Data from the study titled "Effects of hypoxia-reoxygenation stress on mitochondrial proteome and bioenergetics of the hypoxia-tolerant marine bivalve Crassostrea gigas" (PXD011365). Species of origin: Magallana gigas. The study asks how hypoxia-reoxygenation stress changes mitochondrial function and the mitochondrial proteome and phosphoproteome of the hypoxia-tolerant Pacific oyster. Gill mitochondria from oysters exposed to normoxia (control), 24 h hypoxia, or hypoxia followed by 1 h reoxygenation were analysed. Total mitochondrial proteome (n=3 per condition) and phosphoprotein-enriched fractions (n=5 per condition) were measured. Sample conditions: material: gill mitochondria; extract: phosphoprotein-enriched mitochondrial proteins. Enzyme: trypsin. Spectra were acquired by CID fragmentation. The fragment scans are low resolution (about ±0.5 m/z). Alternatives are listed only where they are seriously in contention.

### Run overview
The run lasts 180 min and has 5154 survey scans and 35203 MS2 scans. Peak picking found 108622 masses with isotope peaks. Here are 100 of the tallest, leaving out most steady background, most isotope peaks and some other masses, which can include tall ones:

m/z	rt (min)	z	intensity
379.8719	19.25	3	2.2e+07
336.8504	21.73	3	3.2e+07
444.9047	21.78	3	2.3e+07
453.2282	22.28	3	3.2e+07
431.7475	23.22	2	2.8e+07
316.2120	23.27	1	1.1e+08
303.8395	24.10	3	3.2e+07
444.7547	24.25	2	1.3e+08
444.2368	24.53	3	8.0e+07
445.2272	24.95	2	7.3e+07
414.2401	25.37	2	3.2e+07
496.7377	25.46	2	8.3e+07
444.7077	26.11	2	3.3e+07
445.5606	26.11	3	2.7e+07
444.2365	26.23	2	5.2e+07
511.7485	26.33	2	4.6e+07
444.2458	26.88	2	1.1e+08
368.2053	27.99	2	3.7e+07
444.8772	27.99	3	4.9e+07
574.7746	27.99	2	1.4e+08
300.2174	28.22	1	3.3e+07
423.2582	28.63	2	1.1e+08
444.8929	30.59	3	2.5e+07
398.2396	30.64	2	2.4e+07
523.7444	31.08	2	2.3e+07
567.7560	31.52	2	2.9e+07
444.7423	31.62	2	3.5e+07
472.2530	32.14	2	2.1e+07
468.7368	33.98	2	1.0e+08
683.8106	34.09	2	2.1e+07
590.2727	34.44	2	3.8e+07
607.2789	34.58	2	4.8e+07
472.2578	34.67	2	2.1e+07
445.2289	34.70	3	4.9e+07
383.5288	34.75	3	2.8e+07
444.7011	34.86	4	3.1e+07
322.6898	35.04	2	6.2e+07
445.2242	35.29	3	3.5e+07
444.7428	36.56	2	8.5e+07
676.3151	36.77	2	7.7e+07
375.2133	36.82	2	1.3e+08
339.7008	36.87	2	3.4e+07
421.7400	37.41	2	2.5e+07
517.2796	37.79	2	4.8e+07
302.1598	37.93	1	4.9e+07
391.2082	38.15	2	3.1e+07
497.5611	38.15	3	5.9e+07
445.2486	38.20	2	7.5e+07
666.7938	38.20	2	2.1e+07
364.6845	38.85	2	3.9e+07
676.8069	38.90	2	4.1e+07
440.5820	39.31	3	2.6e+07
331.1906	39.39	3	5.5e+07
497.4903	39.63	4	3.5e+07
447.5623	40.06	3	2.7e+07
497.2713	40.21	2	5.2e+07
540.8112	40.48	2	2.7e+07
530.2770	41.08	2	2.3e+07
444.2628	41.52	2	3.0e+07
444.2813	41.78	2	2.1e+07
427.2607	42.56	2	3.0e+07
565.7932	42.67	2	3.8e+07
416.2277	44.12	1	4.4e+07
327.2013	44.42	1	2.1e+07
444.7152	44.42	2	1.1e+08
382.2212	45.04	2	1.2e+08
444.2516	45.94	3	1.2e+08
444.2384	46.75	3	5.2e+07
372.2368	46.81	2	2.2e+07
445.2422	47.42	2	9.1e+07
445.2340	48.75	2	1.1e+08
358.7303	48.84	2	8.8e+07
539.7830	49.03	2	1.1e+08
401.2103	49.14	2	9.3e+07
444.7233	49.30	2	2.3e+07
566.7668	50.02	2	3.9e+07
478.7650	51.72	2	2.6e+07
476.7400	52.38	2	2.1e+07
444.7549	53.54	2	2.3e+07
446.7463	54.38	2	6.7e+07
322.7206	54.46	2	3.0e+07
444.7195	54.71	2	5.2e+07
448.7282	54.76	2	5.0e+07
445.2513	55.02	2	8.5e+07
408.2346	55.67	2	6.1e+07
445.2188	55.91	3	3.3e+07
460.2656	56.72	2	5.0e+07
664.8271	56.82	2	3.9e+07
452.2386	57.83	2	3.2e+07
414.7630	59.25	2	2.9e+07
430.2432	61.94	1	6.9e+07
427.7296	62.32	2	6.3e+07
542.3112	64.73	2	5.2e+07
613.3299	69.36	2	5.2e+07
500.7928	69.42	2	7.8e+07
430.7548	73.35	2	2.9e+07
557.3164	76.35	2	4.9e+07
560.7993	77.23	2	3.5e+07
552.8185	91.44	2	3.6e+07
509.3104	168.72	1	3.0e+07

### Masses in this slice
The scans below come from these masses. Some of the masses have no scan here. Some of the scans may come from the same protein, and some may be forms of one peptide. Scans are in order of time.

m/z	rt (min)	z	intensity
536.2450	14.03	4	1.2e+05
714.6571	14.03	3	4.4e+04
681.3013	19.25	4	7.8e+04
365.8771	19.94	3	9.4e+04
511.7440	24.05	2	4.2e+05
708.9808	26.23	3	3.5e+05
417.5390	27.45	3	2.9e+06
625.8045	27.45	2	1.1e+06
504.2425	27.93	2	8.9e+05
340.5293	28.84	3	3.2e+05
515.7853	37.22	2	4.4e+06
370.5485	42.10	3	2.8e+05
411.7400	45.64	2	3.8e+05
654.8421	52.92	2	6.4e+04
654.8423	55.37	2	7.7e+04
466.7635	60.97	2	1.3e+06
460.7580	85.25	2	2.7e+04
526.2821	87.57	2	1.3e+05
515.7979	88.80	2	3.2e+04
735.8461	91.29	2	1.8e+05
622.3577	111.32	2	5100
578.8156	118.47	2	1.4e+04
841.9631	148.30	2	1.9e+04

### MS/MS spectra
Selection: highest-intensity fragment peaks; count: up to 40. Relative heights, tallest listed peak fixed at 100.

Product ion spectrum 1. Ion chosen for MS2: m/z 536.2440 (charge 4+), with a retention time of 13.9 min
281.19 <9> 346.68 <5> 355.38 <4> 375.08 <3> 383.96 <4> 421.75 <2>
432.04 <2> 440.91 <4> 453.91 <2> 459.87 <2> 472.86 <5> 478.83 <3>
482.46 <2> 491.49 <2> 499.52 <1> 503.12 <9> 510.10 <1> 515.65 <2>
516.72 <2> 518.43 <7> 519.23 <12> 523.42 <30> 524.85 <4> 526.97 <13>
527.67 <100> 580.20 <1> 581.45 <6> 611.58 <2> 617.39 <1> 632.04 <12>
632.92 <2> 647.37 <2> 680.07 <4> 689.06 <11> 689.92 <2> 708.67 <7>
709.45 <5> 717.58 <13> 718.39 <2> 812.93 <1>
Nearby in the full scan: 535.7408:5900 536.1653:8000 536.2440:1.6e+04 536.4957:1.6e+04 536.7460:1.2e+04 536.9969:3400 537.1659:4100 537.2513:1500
What it could be:
1) QHAENEGNTEKQEEIEEK (confidence 0.90)
Source protein: Armadillo repeat-containing protein 4 (A0A8W8L239, Magallana gigas)
Peak identities: 355.38 -> b6(2+), 440.91 -> b8(2+), 491.49 -> b9(2+), 518.43 -> y4, 581.45 -> y9(2+), 632.04 -> y10(2+), 689.06 -> y11(2+), 717.58 -> y12(2+)

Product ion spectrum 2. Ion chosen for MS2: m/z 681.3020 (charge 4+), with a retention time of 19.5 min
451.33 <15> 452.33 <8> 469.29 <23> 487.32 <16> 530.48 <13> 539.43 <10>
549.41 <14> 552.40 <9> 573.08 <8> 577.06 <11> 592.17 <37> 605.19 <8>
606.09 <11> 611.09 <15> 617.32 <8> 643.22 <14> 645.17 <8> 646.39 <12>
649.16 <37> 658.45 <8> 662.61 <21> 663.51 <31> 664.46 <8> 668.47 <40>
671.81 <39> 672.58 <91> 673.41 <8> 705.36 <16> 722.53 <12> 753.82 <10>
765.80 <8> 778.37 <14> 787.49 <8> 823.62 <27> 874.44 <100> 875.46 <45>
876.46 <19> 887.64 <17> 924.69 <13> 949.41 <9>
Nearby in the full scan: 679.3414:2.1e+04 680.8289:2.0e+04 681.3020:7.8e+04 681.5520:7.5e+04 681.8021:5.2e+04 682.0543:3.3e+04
What it could be: unidentified

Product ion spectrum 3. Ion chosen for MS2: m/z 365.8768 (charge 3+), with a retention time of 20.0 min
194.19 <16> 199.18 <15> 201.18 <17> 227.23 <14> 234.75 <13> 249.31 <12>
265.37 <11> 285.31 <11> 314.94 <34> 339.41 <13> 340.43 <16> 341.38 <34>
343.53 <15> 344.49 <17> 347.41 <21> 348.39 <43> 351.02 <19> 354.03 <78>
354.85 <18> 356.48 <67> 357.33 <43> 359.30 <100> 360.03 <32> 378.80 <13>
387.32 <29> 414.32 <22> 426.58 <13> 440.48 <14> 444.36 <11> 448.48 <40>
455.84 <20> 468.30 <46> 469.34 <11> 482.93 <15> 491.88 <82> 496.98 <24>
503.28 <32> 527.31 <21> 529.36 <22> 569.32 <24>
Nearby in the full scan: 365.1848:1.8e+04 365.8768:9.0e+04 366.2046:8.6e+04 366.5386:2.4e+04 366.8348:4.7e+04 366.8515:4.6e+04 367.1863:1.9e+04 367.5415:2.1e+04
What it could be:
1) LSNVITPSHK (confidence 0.99)
Source protein: GTPase-activating protein and VPS9 domain-containing protein 1 (A0A8W8LHH4, Magallana gigas)
Peak identities: 201.18 -> b2, 285.31 -> y5(2+), 314.94 -> b6(2+), 360.03 -> precursor-18(3+), 414.32 -> b4, 448.48 -> y8(2+), 468.30 -> y4, 469.34 -> y4 iso1, 491.88 -> y9(2+), 527.31 -> b5, 569.32 -> y5

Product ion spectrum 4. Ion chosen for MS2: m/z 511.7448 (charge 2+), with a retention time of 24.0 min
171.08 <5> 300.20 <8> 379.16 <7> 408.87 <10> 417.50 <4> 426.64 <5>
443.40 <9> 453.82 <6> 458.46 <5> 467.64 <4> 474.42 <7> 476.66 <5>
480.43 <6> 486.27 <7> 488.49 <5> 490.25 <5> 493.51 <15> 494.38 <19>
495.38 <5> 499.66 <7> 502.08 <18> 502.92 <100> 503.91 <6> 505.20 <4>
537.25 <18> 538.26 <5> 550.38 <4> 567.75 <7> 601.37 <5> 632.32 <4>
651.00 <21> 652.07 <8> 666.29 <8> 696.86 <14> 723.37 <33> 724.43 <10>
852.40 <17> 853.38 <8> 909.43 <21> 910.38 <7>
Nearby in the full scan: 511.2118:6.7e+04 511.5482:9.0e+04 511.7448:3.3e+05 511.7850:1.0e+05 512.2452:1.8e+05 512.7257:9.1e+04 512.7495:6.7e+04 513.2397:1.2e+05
What it could be:
1) LGEGEGTMTK (confidence 0.99)
Source protein: Sorting nexin (CGI_10006896, K1PEW1, Magallana gigas)
Peak identities: 171.08 -> b2, 300.20 -> b3, 379.16 -> y3, 426.64 -> y8(2+), 486.27 -> b5, 502.92 -> precursor-18(2+), 537.25 -> y5, 538.26 -> y5 iso1, 666.29 -> y6, 723.37 -> y7, 724.43 -> y7 iso1, 852.40 -> y8, 853.38 -> y8 iso1, 909.43 -> y9, 910.38 -> y9 iso1

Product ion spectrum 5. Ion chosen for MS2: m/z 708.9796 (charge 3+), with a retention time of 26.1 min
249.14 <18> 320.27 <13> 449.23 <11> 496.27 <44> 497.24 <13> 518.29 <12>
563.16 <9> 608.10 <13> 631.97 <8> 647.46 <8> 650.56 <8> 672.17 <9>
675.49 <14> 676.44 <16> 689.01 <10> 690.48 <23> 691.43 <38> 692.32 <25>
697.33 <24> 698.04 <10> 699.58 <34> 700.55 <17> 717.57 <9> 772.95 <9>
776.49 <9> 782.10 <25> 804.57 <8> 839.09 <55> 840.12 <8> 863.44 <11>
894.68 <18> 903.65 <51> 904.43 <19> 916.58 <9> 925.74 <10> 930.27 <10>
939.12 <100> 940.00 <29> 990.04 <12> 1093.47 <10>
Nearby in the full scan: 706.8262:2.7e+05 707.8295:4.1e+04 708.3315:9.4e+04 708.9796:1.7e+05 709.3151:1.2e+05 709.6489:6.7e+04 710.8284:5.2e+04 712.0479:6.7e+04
Against scan 1, the neutral mass is about 17.03 Da lighter. Shared peaks include scan 1's y4, y10(2+), y11(2+) and y12(2+).
What it could be:
1) (pyro)-QHAENEGNTEKQEEIEEK (confidence 0.99)
Source protein: Armadillo repeat-containing protein 4 (A0A8W8L239, Magallana gigas)
Peak identities: 249.14 -> b2, 320.27 -> b3, 449.23 -> b4, 518.29 -> y4, 563.16 -> b5, 631.97 -> y10(2+), 647.46 -> y5, 672.17 -> y17(3+), 675.49 -> b12(2+), 689.01 -> y11(2+), 717.57 -> y12(2+), 772.95 -> y13-18(2+), 776.49 -> y6, 782.10 -> y13(2+), 804.57 -> b14(2+), 839.09 -> y14(2+), 863.44 -> b8, 903.65 -> y15(2+), 904.43 -> y7, 916.58 -> b16-18(2+), 925.74 -> b16(2+), 939.12 -> y16(2+), 990.04 -> b17(2+), 1093.47 -> b10

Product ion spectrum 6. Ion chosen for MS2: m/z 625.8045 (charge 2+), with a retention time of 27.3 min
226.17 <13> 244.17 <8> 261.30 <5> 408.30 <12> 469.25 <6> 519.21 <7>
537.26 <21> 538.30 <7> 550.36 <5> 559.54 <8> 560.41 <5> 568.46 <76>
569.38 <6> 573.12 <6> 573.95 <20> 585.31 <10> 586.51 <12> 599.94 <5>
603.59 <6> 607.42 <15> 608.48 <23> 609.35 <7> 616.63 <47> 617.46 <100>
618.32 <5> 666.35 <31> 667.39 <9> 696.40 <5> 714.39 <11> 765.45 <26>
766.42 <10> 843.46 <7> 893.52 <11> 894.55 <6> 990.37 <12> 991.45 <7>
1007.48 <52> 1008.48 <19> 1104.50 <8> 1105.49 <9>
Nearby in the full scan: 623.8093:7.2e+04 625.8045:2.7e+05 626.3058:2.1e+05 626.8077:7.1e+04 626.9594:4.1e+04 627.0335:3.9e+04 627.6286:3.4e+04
What it could be:
1) DKNQVEEFNK (confidence 0.99)
Source protein: adenylate kinase (A0A8W8KNB0, Magallana gigas)
Peak identities: 226.17 -> b2-18, 261.30 -> y2, 408.30 -> y3, 469.25 -> b4-17, 519.21 -> y4-18, 537.26 -> y4, 538.30 -> y4 iso1, 559.54 -> y9-18(2+), 568.46 -> y9(2+), 585.31 -> b5, 616.63 -> precursor-18(2+), 666.35 -> y5, 667.39 -> y5 iso1, 696.40 -> b6-18, 714.39 -> b6, 765.45 -> y6, 766.42 -> y6 iso1, 843.46 -> b7, 893.52 -> y7, 894.55 -> y7 iso1, 990.37 -> b8, 991.45 -> b8 iso1, 1007.48 -> y8, 1008.48 -> y8 iso1, 1104.50 -> b9

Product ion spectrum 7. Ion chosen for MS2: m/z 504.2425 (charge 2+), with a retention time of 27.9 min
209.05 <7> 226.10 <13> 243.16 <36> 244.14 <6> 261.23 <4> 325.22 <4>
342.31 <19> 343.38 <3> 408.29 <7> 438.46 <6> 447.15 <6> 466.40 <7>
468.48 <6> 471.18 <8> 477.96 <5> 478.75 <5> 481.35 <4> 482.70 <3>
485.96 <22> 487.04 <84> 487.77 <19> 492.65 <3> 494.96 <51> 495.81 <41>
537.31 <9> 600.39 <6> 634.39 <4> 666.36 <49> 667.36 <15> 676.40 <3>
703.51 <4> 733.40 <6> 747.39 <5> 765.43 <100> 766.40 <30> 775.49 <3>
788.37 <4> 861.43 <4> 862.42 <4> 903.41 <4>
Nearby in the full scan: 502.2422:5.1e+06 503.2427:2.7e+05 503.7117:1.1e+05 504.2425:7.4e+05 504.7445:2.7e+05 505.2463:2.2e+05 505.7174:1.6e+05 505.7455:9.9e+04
Relative to scan 6, the neutral mass is about 243.12 Da lighter. The peaks in common include that scan's y2, y3, y4, y5 and y6. Moved by the same mass: that scan's b5 to 342.31 (b3 here), b6 to 471.18 (b4 here), b7 to 600.39 (b5 here), b9 to 861.43 (b7 here).
What it could be:
1) NQVEEFNK (confidence 0.99)
Source protein: adenylate kinase (A0A8W8KNB0, Magallana gigas)
Peak identities: 226.10 -> b2-17, 243.16 -> b2, 261.23 -> y2, 325.22 -> b3-17, 342.31 -> b3, 408.29 -> y3, 471.18 -> b4, 494.96 -> precursor-18(2+), 537.31 -> y4, 600.39 -> b5, 666.36 -> y5, 667.36 -> y5 iso1, 765.43 -> y6, 766.40 -> y6 iso1, 861.43 -> b7

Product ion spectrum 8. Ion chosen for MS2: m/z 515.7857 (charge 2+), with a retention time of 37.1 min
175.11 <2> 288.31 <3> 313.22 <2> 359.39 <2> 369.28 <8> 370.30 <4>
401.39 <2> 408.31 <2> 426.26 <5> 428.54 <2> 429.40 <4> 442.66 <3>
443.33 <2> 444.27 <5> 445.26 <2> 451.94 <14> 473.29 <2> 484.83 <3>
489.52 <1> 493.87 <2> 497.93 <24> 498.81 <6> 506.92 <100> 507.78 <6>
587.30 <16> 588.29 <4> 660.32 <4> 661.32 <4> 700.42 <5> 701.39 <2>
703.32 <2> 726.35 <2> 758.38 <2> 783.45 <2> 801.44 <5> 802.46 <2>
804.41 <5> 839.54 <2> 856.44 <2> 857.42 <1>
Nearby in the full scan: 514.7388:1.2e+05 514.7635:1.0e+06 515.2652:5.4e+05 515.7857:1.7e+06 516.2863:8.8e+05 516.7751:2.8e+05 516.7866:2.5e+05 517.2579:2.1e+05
What it could be:
1) GATTLNNALR (confidence 0.99)
Source protein: Inactive hydroxysteroid dehydrogenase-like protein 1 (CGI_10001310, K1PEM6, Magallana gigas)
Peak identities: 175.11 -> y1, 288.31 -> y2, 313.22 -> b4-18, 426.26 -> b5-18, 444.27 -> b5, 445.26 -> b5 iso1, 451.94 -> y8(2+), 473.29 -> y4, 506.92 -> precursor-18(2+), 587.30 -> y5, 588.29 -> y5 iso1, 700.42 -> y6, 701.39 -> y6 iso1, 726.35 -> b8-17, 783.45 -> y7-18, 801.44 -> y7, 802.46 -> y7 iso1, 856.44 -> b9, 857.42 -> b9 iso1

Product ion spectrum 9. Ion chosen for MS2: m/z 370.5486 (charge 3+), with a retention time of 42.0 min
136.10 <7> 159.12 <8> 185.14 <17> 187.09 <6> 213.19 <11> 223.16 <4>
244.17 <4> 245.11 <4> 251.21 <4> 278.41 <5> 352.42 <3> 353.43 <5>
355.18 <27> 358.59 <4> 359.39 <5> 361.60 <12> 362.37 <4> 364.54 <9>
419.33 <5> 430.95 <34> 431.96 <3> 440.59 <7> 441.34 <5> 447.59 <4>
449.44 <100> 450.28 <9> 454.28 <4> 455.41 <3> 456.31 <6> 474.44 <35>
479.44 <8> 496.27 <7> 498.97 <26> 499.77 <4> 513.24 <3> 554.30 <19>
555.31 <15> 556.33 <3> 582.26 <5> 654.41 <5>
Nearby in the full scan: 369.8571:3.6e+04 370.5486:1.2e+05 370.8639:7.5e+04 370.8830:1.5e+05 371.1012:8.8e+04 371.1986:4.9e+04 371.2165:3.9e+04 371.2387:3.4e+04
What it could be:
1) LVNEVTGHLK (confidence 0.99)
Source protein: peptidyl-tRNA hydrolase (CGI_10016285, K1RWP3, Magallana gigas)
Peak identities: 185.14 -> a2, 213.19 -> b2, 364.54 -> precursor-18(3+), 449.44 -> y8(2+), 454.28 -> y4, 456.31 -> b4, 498.97 -> y9(2+), 654.41 -> y6

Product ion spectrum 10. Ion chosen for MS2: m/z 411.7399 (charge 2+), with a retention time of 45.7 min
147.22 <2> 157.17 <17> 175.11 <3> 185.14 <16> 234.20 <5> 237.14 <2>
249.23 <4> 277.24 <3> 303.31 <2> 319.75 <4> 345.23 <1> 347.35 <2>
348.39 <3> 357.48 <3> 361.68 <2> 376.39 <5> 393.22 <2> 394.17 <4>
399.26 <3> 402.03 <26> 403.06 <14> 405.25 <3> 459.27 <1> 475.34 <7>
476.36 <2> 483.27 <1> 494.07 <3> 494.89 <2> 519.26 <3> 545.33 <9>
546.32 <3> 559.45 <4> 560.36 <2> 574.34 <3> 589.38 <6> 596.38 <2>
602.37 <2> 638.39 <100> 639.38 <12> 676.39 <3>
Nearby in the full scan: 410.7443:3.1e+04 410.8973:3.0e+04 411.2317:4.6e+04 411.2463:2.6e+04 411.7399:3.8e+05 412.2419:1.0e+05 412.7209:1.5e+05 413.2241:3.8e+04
What it could be:
1) ALYQLSK (confidence 0.99)
Source protein: Armadillo repeat-containing protein 4 (A0A8W8L239, Magallana gigas)
Peak identities: 157.17 -> a2, 185.14 -> b2, 234.20 -> y2, 319.75 -> y5(2+), 347.35 -> y3, 376.39 -> y6(2+), 459.27 -> b4-17, 475.34 -> y4, 589.38 -> b5, 638.39 -> y5, 639.38 -> y5 iso1, 676.39 -> b6

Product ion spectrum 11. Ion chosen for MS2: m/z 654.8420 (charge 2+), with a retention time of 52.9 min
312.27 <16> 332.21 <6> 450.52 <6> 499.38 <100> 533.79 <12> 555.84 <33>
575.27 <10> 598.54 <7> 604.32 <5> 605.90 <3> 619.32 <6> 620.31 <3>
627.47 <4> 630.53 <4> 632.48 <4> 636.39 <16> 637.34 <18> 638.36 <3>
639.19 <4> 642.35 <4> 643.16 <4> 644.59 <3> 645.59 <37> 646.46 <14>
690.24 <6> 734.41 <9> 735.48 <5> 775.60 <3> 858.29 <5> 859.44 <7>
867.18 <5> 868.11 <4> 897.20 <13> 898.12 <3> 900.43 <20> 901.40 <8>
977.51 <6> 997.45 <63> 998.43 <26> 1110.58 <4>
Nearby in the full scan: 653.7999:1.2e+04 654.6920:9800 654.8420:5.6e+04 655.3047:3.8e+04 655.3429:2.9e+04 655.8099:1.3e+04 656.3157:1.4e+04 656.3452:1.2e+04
What it could be:
1) TPLPPIDQN(deam)GQK (confidence 0.95)
Source protein: adenylate kinase (A0A8W8KNB0, Magallana gigas)
Peak identities: 312.27 -> b3, 332.21 -> y3, 499.38 -> y9(2+), 555.84 -> y10(2+), 575.27 -> y5, 604.32 -> y11(2+), 619.32 -> b6, 620.31 -> b6 iso1, 645.59 -> precursor-18(2+), 690.24 -> y6, 734.41 -> b7, 735.48 -> b7 iso1, 900.43 -> y8, 901.40 -> y8 iso1, 977.51 -> b9, 997.45 -> y9, 998.43 -> y9 iso1, 1110.58 -> y10

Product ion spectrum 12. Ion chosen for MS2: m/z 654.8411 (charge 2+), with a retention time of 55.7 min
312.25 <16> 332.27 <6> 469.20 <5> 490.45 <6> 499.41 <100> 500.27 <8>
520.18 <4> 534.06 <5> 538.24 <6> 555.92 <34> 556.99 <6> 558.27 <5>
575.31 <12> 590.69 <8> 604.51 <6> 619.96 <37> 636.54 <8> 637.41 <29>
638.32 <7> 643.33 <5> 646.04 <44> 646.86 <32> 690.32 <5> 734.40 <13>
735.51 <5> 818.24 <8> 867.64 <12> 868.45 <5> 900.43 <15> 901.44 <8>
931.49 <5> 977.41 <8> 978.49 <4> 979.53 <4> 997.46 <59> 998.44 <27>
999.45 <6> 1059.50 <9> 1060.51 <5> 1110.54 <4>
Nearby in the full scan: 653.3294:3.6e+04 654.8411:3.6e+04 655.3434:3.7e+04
Same precursor as scan 11, but 3 min later. The peaks in common include that scan's y5, y6, y8, y9, y9(2+), y10, y10(2+) and y11(2+).
What it could be:
1) TPLPPIDQN(deam)GQK (confidence 0.95)
Source protein: adenylate kinase (A0A8W8KNB0, Magallana gigas)
Peak identities: 312.25 -> b3, 332.27 -> y3, 499.41 -> y9(2+), 555.92 -> y10(2+), 558.27 -> y5-17, 575.31 -> y5, 604.51 -> y11(2+), 646.04 -> precursor-18(2+), 690.32 -> y6, 734.40 -> b7, 735.51 -> b7 iso1, 900.43 -> y8, 901.44 -> y8 iso1, 977.41 -> b9, 978.49 -> b9 iso1, 979.53 -> y9-18, 997.46 -> y9, 998.44 -> y9 iso1, 1110.54 -> y10

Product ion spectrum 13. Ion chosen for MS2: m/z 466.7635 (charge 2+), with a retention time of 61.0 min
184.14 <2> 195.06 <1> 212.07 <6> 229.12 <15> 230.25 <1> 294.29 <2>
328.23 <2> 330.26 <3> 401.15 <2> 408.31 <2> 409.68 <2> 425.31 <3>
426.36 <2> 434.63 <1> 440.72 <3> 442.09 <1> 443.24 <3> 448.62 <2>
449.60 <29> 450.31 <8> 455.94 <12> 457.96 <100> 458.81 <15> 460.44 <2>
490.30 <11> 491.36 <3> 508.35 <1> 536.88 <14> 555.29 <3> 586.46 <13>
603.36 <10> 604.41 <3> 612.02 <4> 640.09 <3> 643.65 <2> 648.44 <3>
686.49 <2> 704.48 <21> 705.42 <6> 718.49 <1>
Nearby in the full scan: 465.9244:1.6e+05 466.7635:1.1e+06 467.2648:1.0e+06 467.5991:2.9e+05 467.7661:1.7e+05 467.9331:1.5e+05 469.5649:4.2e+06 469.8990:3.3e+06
What it could be:
1) NNTLPVFK (confidence 0.99)
Source protein: adenylate kinase (A0A8W8KNB0, Magallana gigas)
Peak identities: 212.07 -> b2-17, 229.12 -> b2, 330.26 -> b3, 425.31 -> b4-18, 443.24 -> b4, 457.96 -> precursor-18(2+), 490.30 -> y4, 491.36 -> y4 iso1, 586.46 -> y5-17, 603.36 -> y5, 604.41 -> y5 iso1, 704.48 -> y6, 705.42 -> y6 iso1

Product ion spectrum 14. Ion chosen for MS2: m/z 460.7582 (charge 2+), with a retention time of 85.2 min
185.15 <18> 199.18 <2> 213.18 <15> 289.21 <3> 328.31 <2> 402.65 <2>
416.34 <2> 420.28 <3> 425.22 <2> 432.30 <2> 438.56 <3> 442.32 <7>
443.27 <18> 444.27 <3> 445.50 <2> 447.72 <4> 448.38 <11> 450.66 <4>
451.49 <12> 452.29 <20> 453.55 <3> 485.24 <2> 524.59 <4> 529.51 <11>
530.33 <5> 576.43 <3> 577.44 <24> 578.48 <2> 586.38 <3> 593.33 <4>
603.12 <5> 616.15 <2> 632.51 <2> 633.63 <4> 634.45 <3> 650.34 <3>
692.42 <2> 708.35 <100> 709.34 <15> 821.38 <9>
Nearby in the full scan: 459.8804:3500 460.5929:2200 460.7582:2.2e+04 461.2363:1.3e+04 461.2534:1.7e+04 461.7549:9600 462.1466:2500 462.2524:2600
What it could be:
1) VLDDFALK (confidence 0.95)
Source protein: Letm1 RBD domain-containing protein (A0A8W8KXU2, Magallana gigas)
Peak identities: 185.15 -> a2, 213.18 -> b2, 328.31 -> b3, 425.22 -> b4-18, 443.27 -> b4, 444.27 -> b4 iso1, 593.33 -> y5, 708.35 -> y6, 709.34 -> y6 iso1, 821.38 -> y7

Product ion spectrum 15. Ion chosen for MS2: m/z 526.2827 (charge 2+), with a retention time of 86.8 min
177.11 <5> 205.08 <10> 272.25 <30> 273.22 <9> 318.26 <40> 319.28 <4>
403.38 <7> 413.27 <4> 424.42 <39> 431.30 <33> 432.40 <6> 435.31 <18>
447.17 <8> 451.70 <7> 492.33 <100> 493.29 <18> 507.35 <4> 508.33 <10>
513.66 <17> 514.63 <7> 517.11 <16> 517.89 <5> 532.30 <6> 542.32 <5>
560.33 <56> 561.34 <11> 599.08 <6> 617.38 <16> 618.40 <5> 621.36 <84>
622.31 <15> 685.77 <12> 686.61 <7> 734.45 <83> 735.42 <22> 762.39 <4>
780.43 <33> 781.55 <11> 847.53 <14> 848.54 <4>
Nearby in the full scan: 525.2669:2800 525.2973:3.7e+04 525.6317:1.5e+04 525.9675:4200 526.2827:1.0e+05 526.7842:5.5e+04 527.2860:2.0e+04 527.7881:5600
What it could be:
1) GFIIEGYPR (confidence 0.99)
Source protein: adenylate kinase (A0A8W8KNB0, Magallana gigas)
Peak identities: 177.11 -> a2, 205.08 -> b2, 272.25 -> y2, 318.26 -> b3, 403.38 -> a4, 413.27 -> b4-18, 424.42 -> y7(2+), 431.30 -> b4, 432.40 -> b4 iso1, 435.31 -> y3, 492.33 -> y4, 493.29 -> y4 iso1, 517.11 -> precursor-18(2+), 532.30 -> a5, 542.32 -> b5-18, 560.33 -> b5, 561.34 -> b5 iso1, 617.38 -> b6, 618.40 -> b6 iso1, 621.36 -> y5, 622.31 -> y5 iso1, 734.45 -> y6, 735.42 -> y6 iso1, 762.39 -> b7-18, 780.43 -> b7, 781.55 -> b7 iso1, 847.53 -> y7, 848.54 -> y7 iso1

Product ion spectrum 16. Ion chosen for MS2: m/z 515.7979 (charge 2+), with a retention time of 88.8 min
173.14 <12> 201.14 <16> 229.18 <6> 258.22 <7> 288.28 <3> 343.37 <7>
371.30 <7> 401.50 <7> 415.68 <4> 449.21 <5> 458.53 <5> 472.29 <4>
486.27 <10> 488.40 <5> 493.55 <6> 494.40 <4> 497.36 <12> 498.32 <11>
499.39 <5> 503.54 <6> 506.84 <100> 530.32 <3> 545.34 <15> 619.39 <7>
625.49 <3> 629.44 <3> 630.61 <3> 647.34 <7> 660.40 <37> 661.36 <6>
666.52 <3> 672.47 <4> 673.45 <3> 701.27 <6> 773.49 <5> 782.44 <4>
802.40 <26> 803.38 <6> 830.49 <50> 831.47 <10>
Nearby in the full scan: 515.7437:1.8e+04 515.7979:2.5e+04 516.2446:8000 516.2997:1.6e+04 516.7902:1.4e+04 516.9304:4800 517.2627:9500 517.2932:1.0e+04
What it could be:
1) SLGLN(deam)GSLIR (confidence 0.99)
Source protein: peptidyl-tRNA hydrolase (CGI_10016285, K1RWP3, Magallana gigas)
Peak identities: 173.14 -> a2, 201.14 -> b2, 258.22 -> b3, 288.28 -> y2, 371.30 -> b4, 472.29 -> y9(2+), 486.27 -> b5, 488.40 -> y4, 506.84 -> precursor-18(2+), 545.34 -> y5, 660.40 -> y6, 661.36 -> y6 iso1, 773.49 -> y7, 830.49 -> y8, 831.47 -> y8 iso1

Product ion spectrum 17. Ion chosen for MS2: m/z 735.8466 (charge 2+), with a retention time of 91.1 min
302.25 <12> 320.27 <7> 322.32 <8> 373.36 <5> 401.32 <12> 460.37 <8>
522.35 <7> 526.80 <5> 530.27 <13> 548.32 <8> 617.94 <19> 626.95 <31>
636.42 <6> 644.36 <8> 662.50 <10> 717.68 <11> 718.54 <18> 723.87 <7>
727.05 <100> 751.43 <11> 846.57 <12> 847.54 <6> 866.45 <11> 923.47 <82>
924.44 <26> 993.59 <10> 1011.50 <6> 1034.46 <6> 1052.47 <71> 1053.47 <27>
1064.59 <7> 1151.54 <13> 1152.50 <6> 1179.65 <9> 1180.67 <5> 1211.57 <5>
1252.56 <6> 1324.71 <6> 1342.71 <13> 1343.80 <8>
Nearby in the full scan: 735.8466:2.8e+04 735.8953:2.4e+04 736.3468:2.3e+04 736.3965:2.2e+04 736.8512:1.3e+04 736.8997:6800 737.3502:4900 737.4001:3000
What it could be:
1) FATVEGDDNSIFR (confidence 0.99)
Source protein: Armadillo repeat-containing protein 4 (A0A8W8L239, Magallana gigas)
Peak identities: 302.25 -> b3-18, 320.27 -> b3, 322.32 -> y2, 401.32 -> b4-18, 522.35 -> y4, 526.80 -> y9(2+), 530.27 -> b5-18, 548.32 -> b5, 617.94 -> y11-18(2+), 626.95 -> y11(2+), 636.42 -> y5, 662.50 -> y12(2+), 727.05 -> precursor-18(2+), 751.43 -> y6, 866.45 -> y7, 923.47 -> y8, 924.44 -> y8 iso1, 1034.46 -> y9-18, 1052.47 -> y9, 1053.47 -> y9 iso1, 1151.54 -> y10, 1152.50 -> y10 iso1, 1252.56 -> y11

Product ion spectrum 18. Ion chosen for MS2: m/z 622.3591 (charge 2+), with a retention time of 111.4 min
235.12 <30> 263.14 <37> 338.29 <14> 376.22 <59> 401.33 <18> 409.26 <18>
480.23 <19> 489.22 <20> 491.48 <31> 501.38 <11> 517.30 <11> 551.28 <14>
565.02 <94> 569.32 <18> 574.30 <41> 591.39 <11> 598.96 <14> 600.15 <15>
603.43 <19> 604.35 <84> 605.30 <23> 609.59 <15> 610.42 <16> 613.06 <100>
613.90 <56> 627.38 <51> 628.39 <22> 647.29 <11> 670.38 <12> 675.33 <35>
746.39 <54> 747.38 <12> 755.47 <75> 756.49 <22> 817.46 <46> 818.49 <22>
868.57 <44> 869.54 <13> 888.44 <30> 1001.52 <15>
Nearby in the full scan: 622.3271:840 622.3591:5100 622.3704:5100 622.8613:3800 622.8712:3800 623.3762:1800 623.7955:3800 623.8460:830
What it could be:
1) ELLAAATGAIWK (confidence 0.90)
Source protein: Armadillo repeat-containing protein 4 (A0A8W8L239, Magallana gigas)
Peak identities: 338.29 -> y6(2+) or b3-18, 409.26 -> b4-18, 480.23 -> b5-18, 501.38 -> y10(2+), 517.30 -> y4, 551.28 -> b6-18, 569.32 -> b6, 574.30 -> y5, 613.06 -> precursor-18(2+), 670.38 -> b7, 675.33 -> y6, 746.39 -> y7, 747.38 -> y7 iso1, 817.46 -> y8, 818.49 -> y8 iso1, 888.44 -> y9, 1001.52 -> y10

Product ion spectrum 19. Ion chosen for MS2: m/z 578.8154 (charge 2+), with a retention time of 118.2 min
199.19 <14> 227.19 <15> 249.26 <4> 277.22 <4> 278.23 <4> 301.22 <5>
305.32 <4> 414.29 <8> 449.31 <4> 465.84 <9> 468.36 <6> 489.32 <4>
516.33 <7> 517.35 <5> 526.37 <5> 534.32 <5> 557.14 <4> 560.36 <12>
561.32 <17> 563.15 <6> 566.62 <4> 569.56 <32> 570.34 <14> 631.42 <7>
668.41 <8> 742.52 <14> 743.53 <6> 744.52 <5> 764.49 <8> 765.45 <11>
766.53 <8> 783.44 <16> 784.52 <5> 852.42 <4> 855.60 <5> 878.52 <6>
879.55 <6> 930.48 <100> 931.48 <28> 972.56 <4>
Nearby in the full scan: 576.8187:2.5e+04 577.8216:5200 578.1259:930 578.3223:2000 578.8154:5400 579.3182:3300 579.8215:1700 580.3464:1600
What it could be:
1) LLFDSLYSAK (confidence 0.99)
Source protein: GTPase-activating protein and VPS9 domain-containing protein 1 (A0A8W8LHH4, Magallana gigas)
Peak identities: 199.19 -> a2, 227.19 -> b2, 305.32 -> y3, 465.84 -> y8(2+), 468.36 -> y4, 489.32 -> b4, 569.56 -> precursor-18(2+), 668.41 -> y6, 765.45 -> y7-18, 783.44 -> y7, 784.52 -> y7 iso1, 852.42 -> b7, 930.48 -> y8, 931.48 -> y8 iso1

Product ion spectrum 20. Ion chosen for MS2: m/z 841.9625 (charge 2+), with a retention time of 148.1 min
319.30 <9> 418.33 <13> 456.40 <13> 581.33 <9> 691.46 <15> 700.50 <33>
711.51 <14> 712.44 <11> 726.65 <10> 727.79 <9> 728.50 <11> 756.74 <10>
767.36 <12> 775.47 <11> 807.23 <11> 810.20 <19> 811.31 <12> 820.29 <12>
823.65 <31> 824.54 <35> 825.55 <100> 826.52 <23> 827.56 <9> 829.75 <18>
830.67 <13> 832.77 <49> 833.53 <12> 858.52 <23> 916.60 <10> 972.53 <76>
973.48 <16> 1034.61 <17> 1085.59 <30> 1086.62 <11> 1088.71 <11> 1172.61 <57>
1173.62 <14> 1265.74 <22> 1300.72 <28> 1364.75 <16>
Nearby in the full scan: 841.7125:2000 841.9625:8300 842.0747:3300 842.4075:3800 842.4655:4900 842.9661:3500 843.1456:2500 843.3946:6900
What it could be:
1) GIIVQSLM(ox)PFYVATK (confidence 0.99)
Source protein: Inactive hydroxysteroid dehydrogenase-like protein 1 (CGI_10001310, K1PEM6, Magallana gigas)
Peak identities: 319.30 -> y3, 418.33 -> y4, 581.33 -> y5 or b6-17, 691.46 -> y12-18(2+), 700.50 -> y12(2+), 711.51 -> b7, 728.50 -> y6, 825.55 -> y7, 826.52 -> y7 iso1, 832.77 -> precursor-18(2+), 858.52 -> b8, 972.53 -> y8, 973.48 -> y8 iso1, 1085.59 -> y9, 1086.62 -> y9 iso1, 1172.61 -> y10, 1173.62 -> y10 iso1, 1265.74 -> b11, 1300.72 -> y11, 1364.75 -> b12

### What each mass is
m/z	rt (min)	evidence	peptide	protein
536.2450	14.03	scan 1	QHAENEGNTEKQEEIEEK	Armadillo repeat-containing protein 4 (A0A8W8L239)
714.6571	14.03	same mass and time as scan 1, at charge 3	QHAENEGNTEKQEEIEEK	Armadillo repeat-containing protein 4 (A0A8W8L239)
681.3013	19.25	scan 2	unlabelled	-
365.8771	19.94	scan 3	LSNVITPSHK	GTPase-activating protein and VPS9 domain-containing protein 1 (A0A8W8LHH4)
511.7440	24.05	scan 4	LGEGEGTMTK	Sorting nexin (K1PEW1)
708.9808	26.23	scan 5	(pyro)-QHAENEGNTEKQEEIEEK	Armadillo repeat-containing protein 4 (A0A8W8L239)
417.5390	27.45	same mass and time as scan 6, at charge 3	DKNQVEEFNK	adenylate kinase (A0A8W8KNB0)
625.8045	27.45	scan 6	DKNQVEEFNK	adenylate kinase (A0A8W8KNB0)
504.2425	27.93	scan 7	NQVEEFNK	adenylate kinase (A0A8W8KNB0)
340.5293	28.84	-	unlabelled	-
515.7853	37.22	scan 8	GATTLNNALR	Inactive hydroxysteroid dehydrogenase-like protein 1 (K1PEM6)
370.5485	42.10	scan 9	LVNEVTGHLK	peptidyl-tRNA hydrolase (K1RWP3)
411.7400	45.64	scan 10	ALYQLSK	Armadillo repeat-containing protein 4 (A0A8W8L239)
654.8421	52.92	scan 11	TPLPPIDQN(deam)GQK	adenylate kinase (A0A8W8KNB0)
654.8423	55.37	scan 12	TPLPPIDQN(deam)GQK	adenylate kinase (A0A8W8KNB0)
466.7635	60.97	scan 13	NNTLPVFK	adenylate kinase (A0A8W8KNB0)
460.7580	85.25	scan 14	VLDDFALK	Letm1 RBD domain-containing protein (A0A8W8KXU2)
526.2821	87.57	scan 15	GFIIEGYPR	adenylate kinase (A0A8W8KNB0)
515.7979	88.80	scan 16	SLGLN(deam)GSLIR	peptidyl-tRNA hydrolase (K1RWP3)
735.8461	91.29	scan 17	FATVEGDDNSIFR	Armadillo repeat-containing protein 4 (A0A8W8L239)
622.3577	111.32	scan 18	ELLAAATGAIWK	Armadillo repeat-containing protein 4 (A0A8W8L239)
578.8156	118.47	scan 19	LLFDSLYSAK	GTPase-activating protein and VPS9 domain-containing protein 1 (A0A8W8LHH4)
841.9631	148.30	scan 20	GIIVQSLM(ox)PFYVATK	Inactive hydroxysteroid dehydrogenase-like protein 1 (K1PEM6)

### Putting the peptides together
- Scans 1, 5, 10, 17 and 18: 4 peptides of Armadillo repeat-containing protein 4 (A0A8W8L239, Magallana gigas). These scans cover residues 152-164, 179-196, 752-763 and 1008-1014 of its 1066 residues.
- Scans 3 and 19: 2 peptides of GTPase-activating protein and VPS9 domain-containing protein 1 (A0A8W8LHH4, Magallana gigas). These scans cover residues 181-190 and 1606-1615 of its 1733 residues.
- Scans 6, 7, 11, 12, 13 and 15: 5 peptides of adenylate kinase (A0A8W8KNB0, Magallana gigas). These scans cover residues 66-77, 212-220, 482-491 and 539-546 of its 983 residues.
- Scans 8 and 20: 2 peptides of Inactive hydroxysteroid dehydrogenase-like protein 1 (CGI_10001310, K1PEM6, Magallana gigas). These scans cover residues 302-316 and 375-384 of its 410 residues.
- Scans 9 and 16: 2 peptides of peptidyl-tRNA hydrolase (CGI_10016285, K1RWP3, Magallana gigas). These scans cover residues 128-137 and 161-170 of its 172 residues.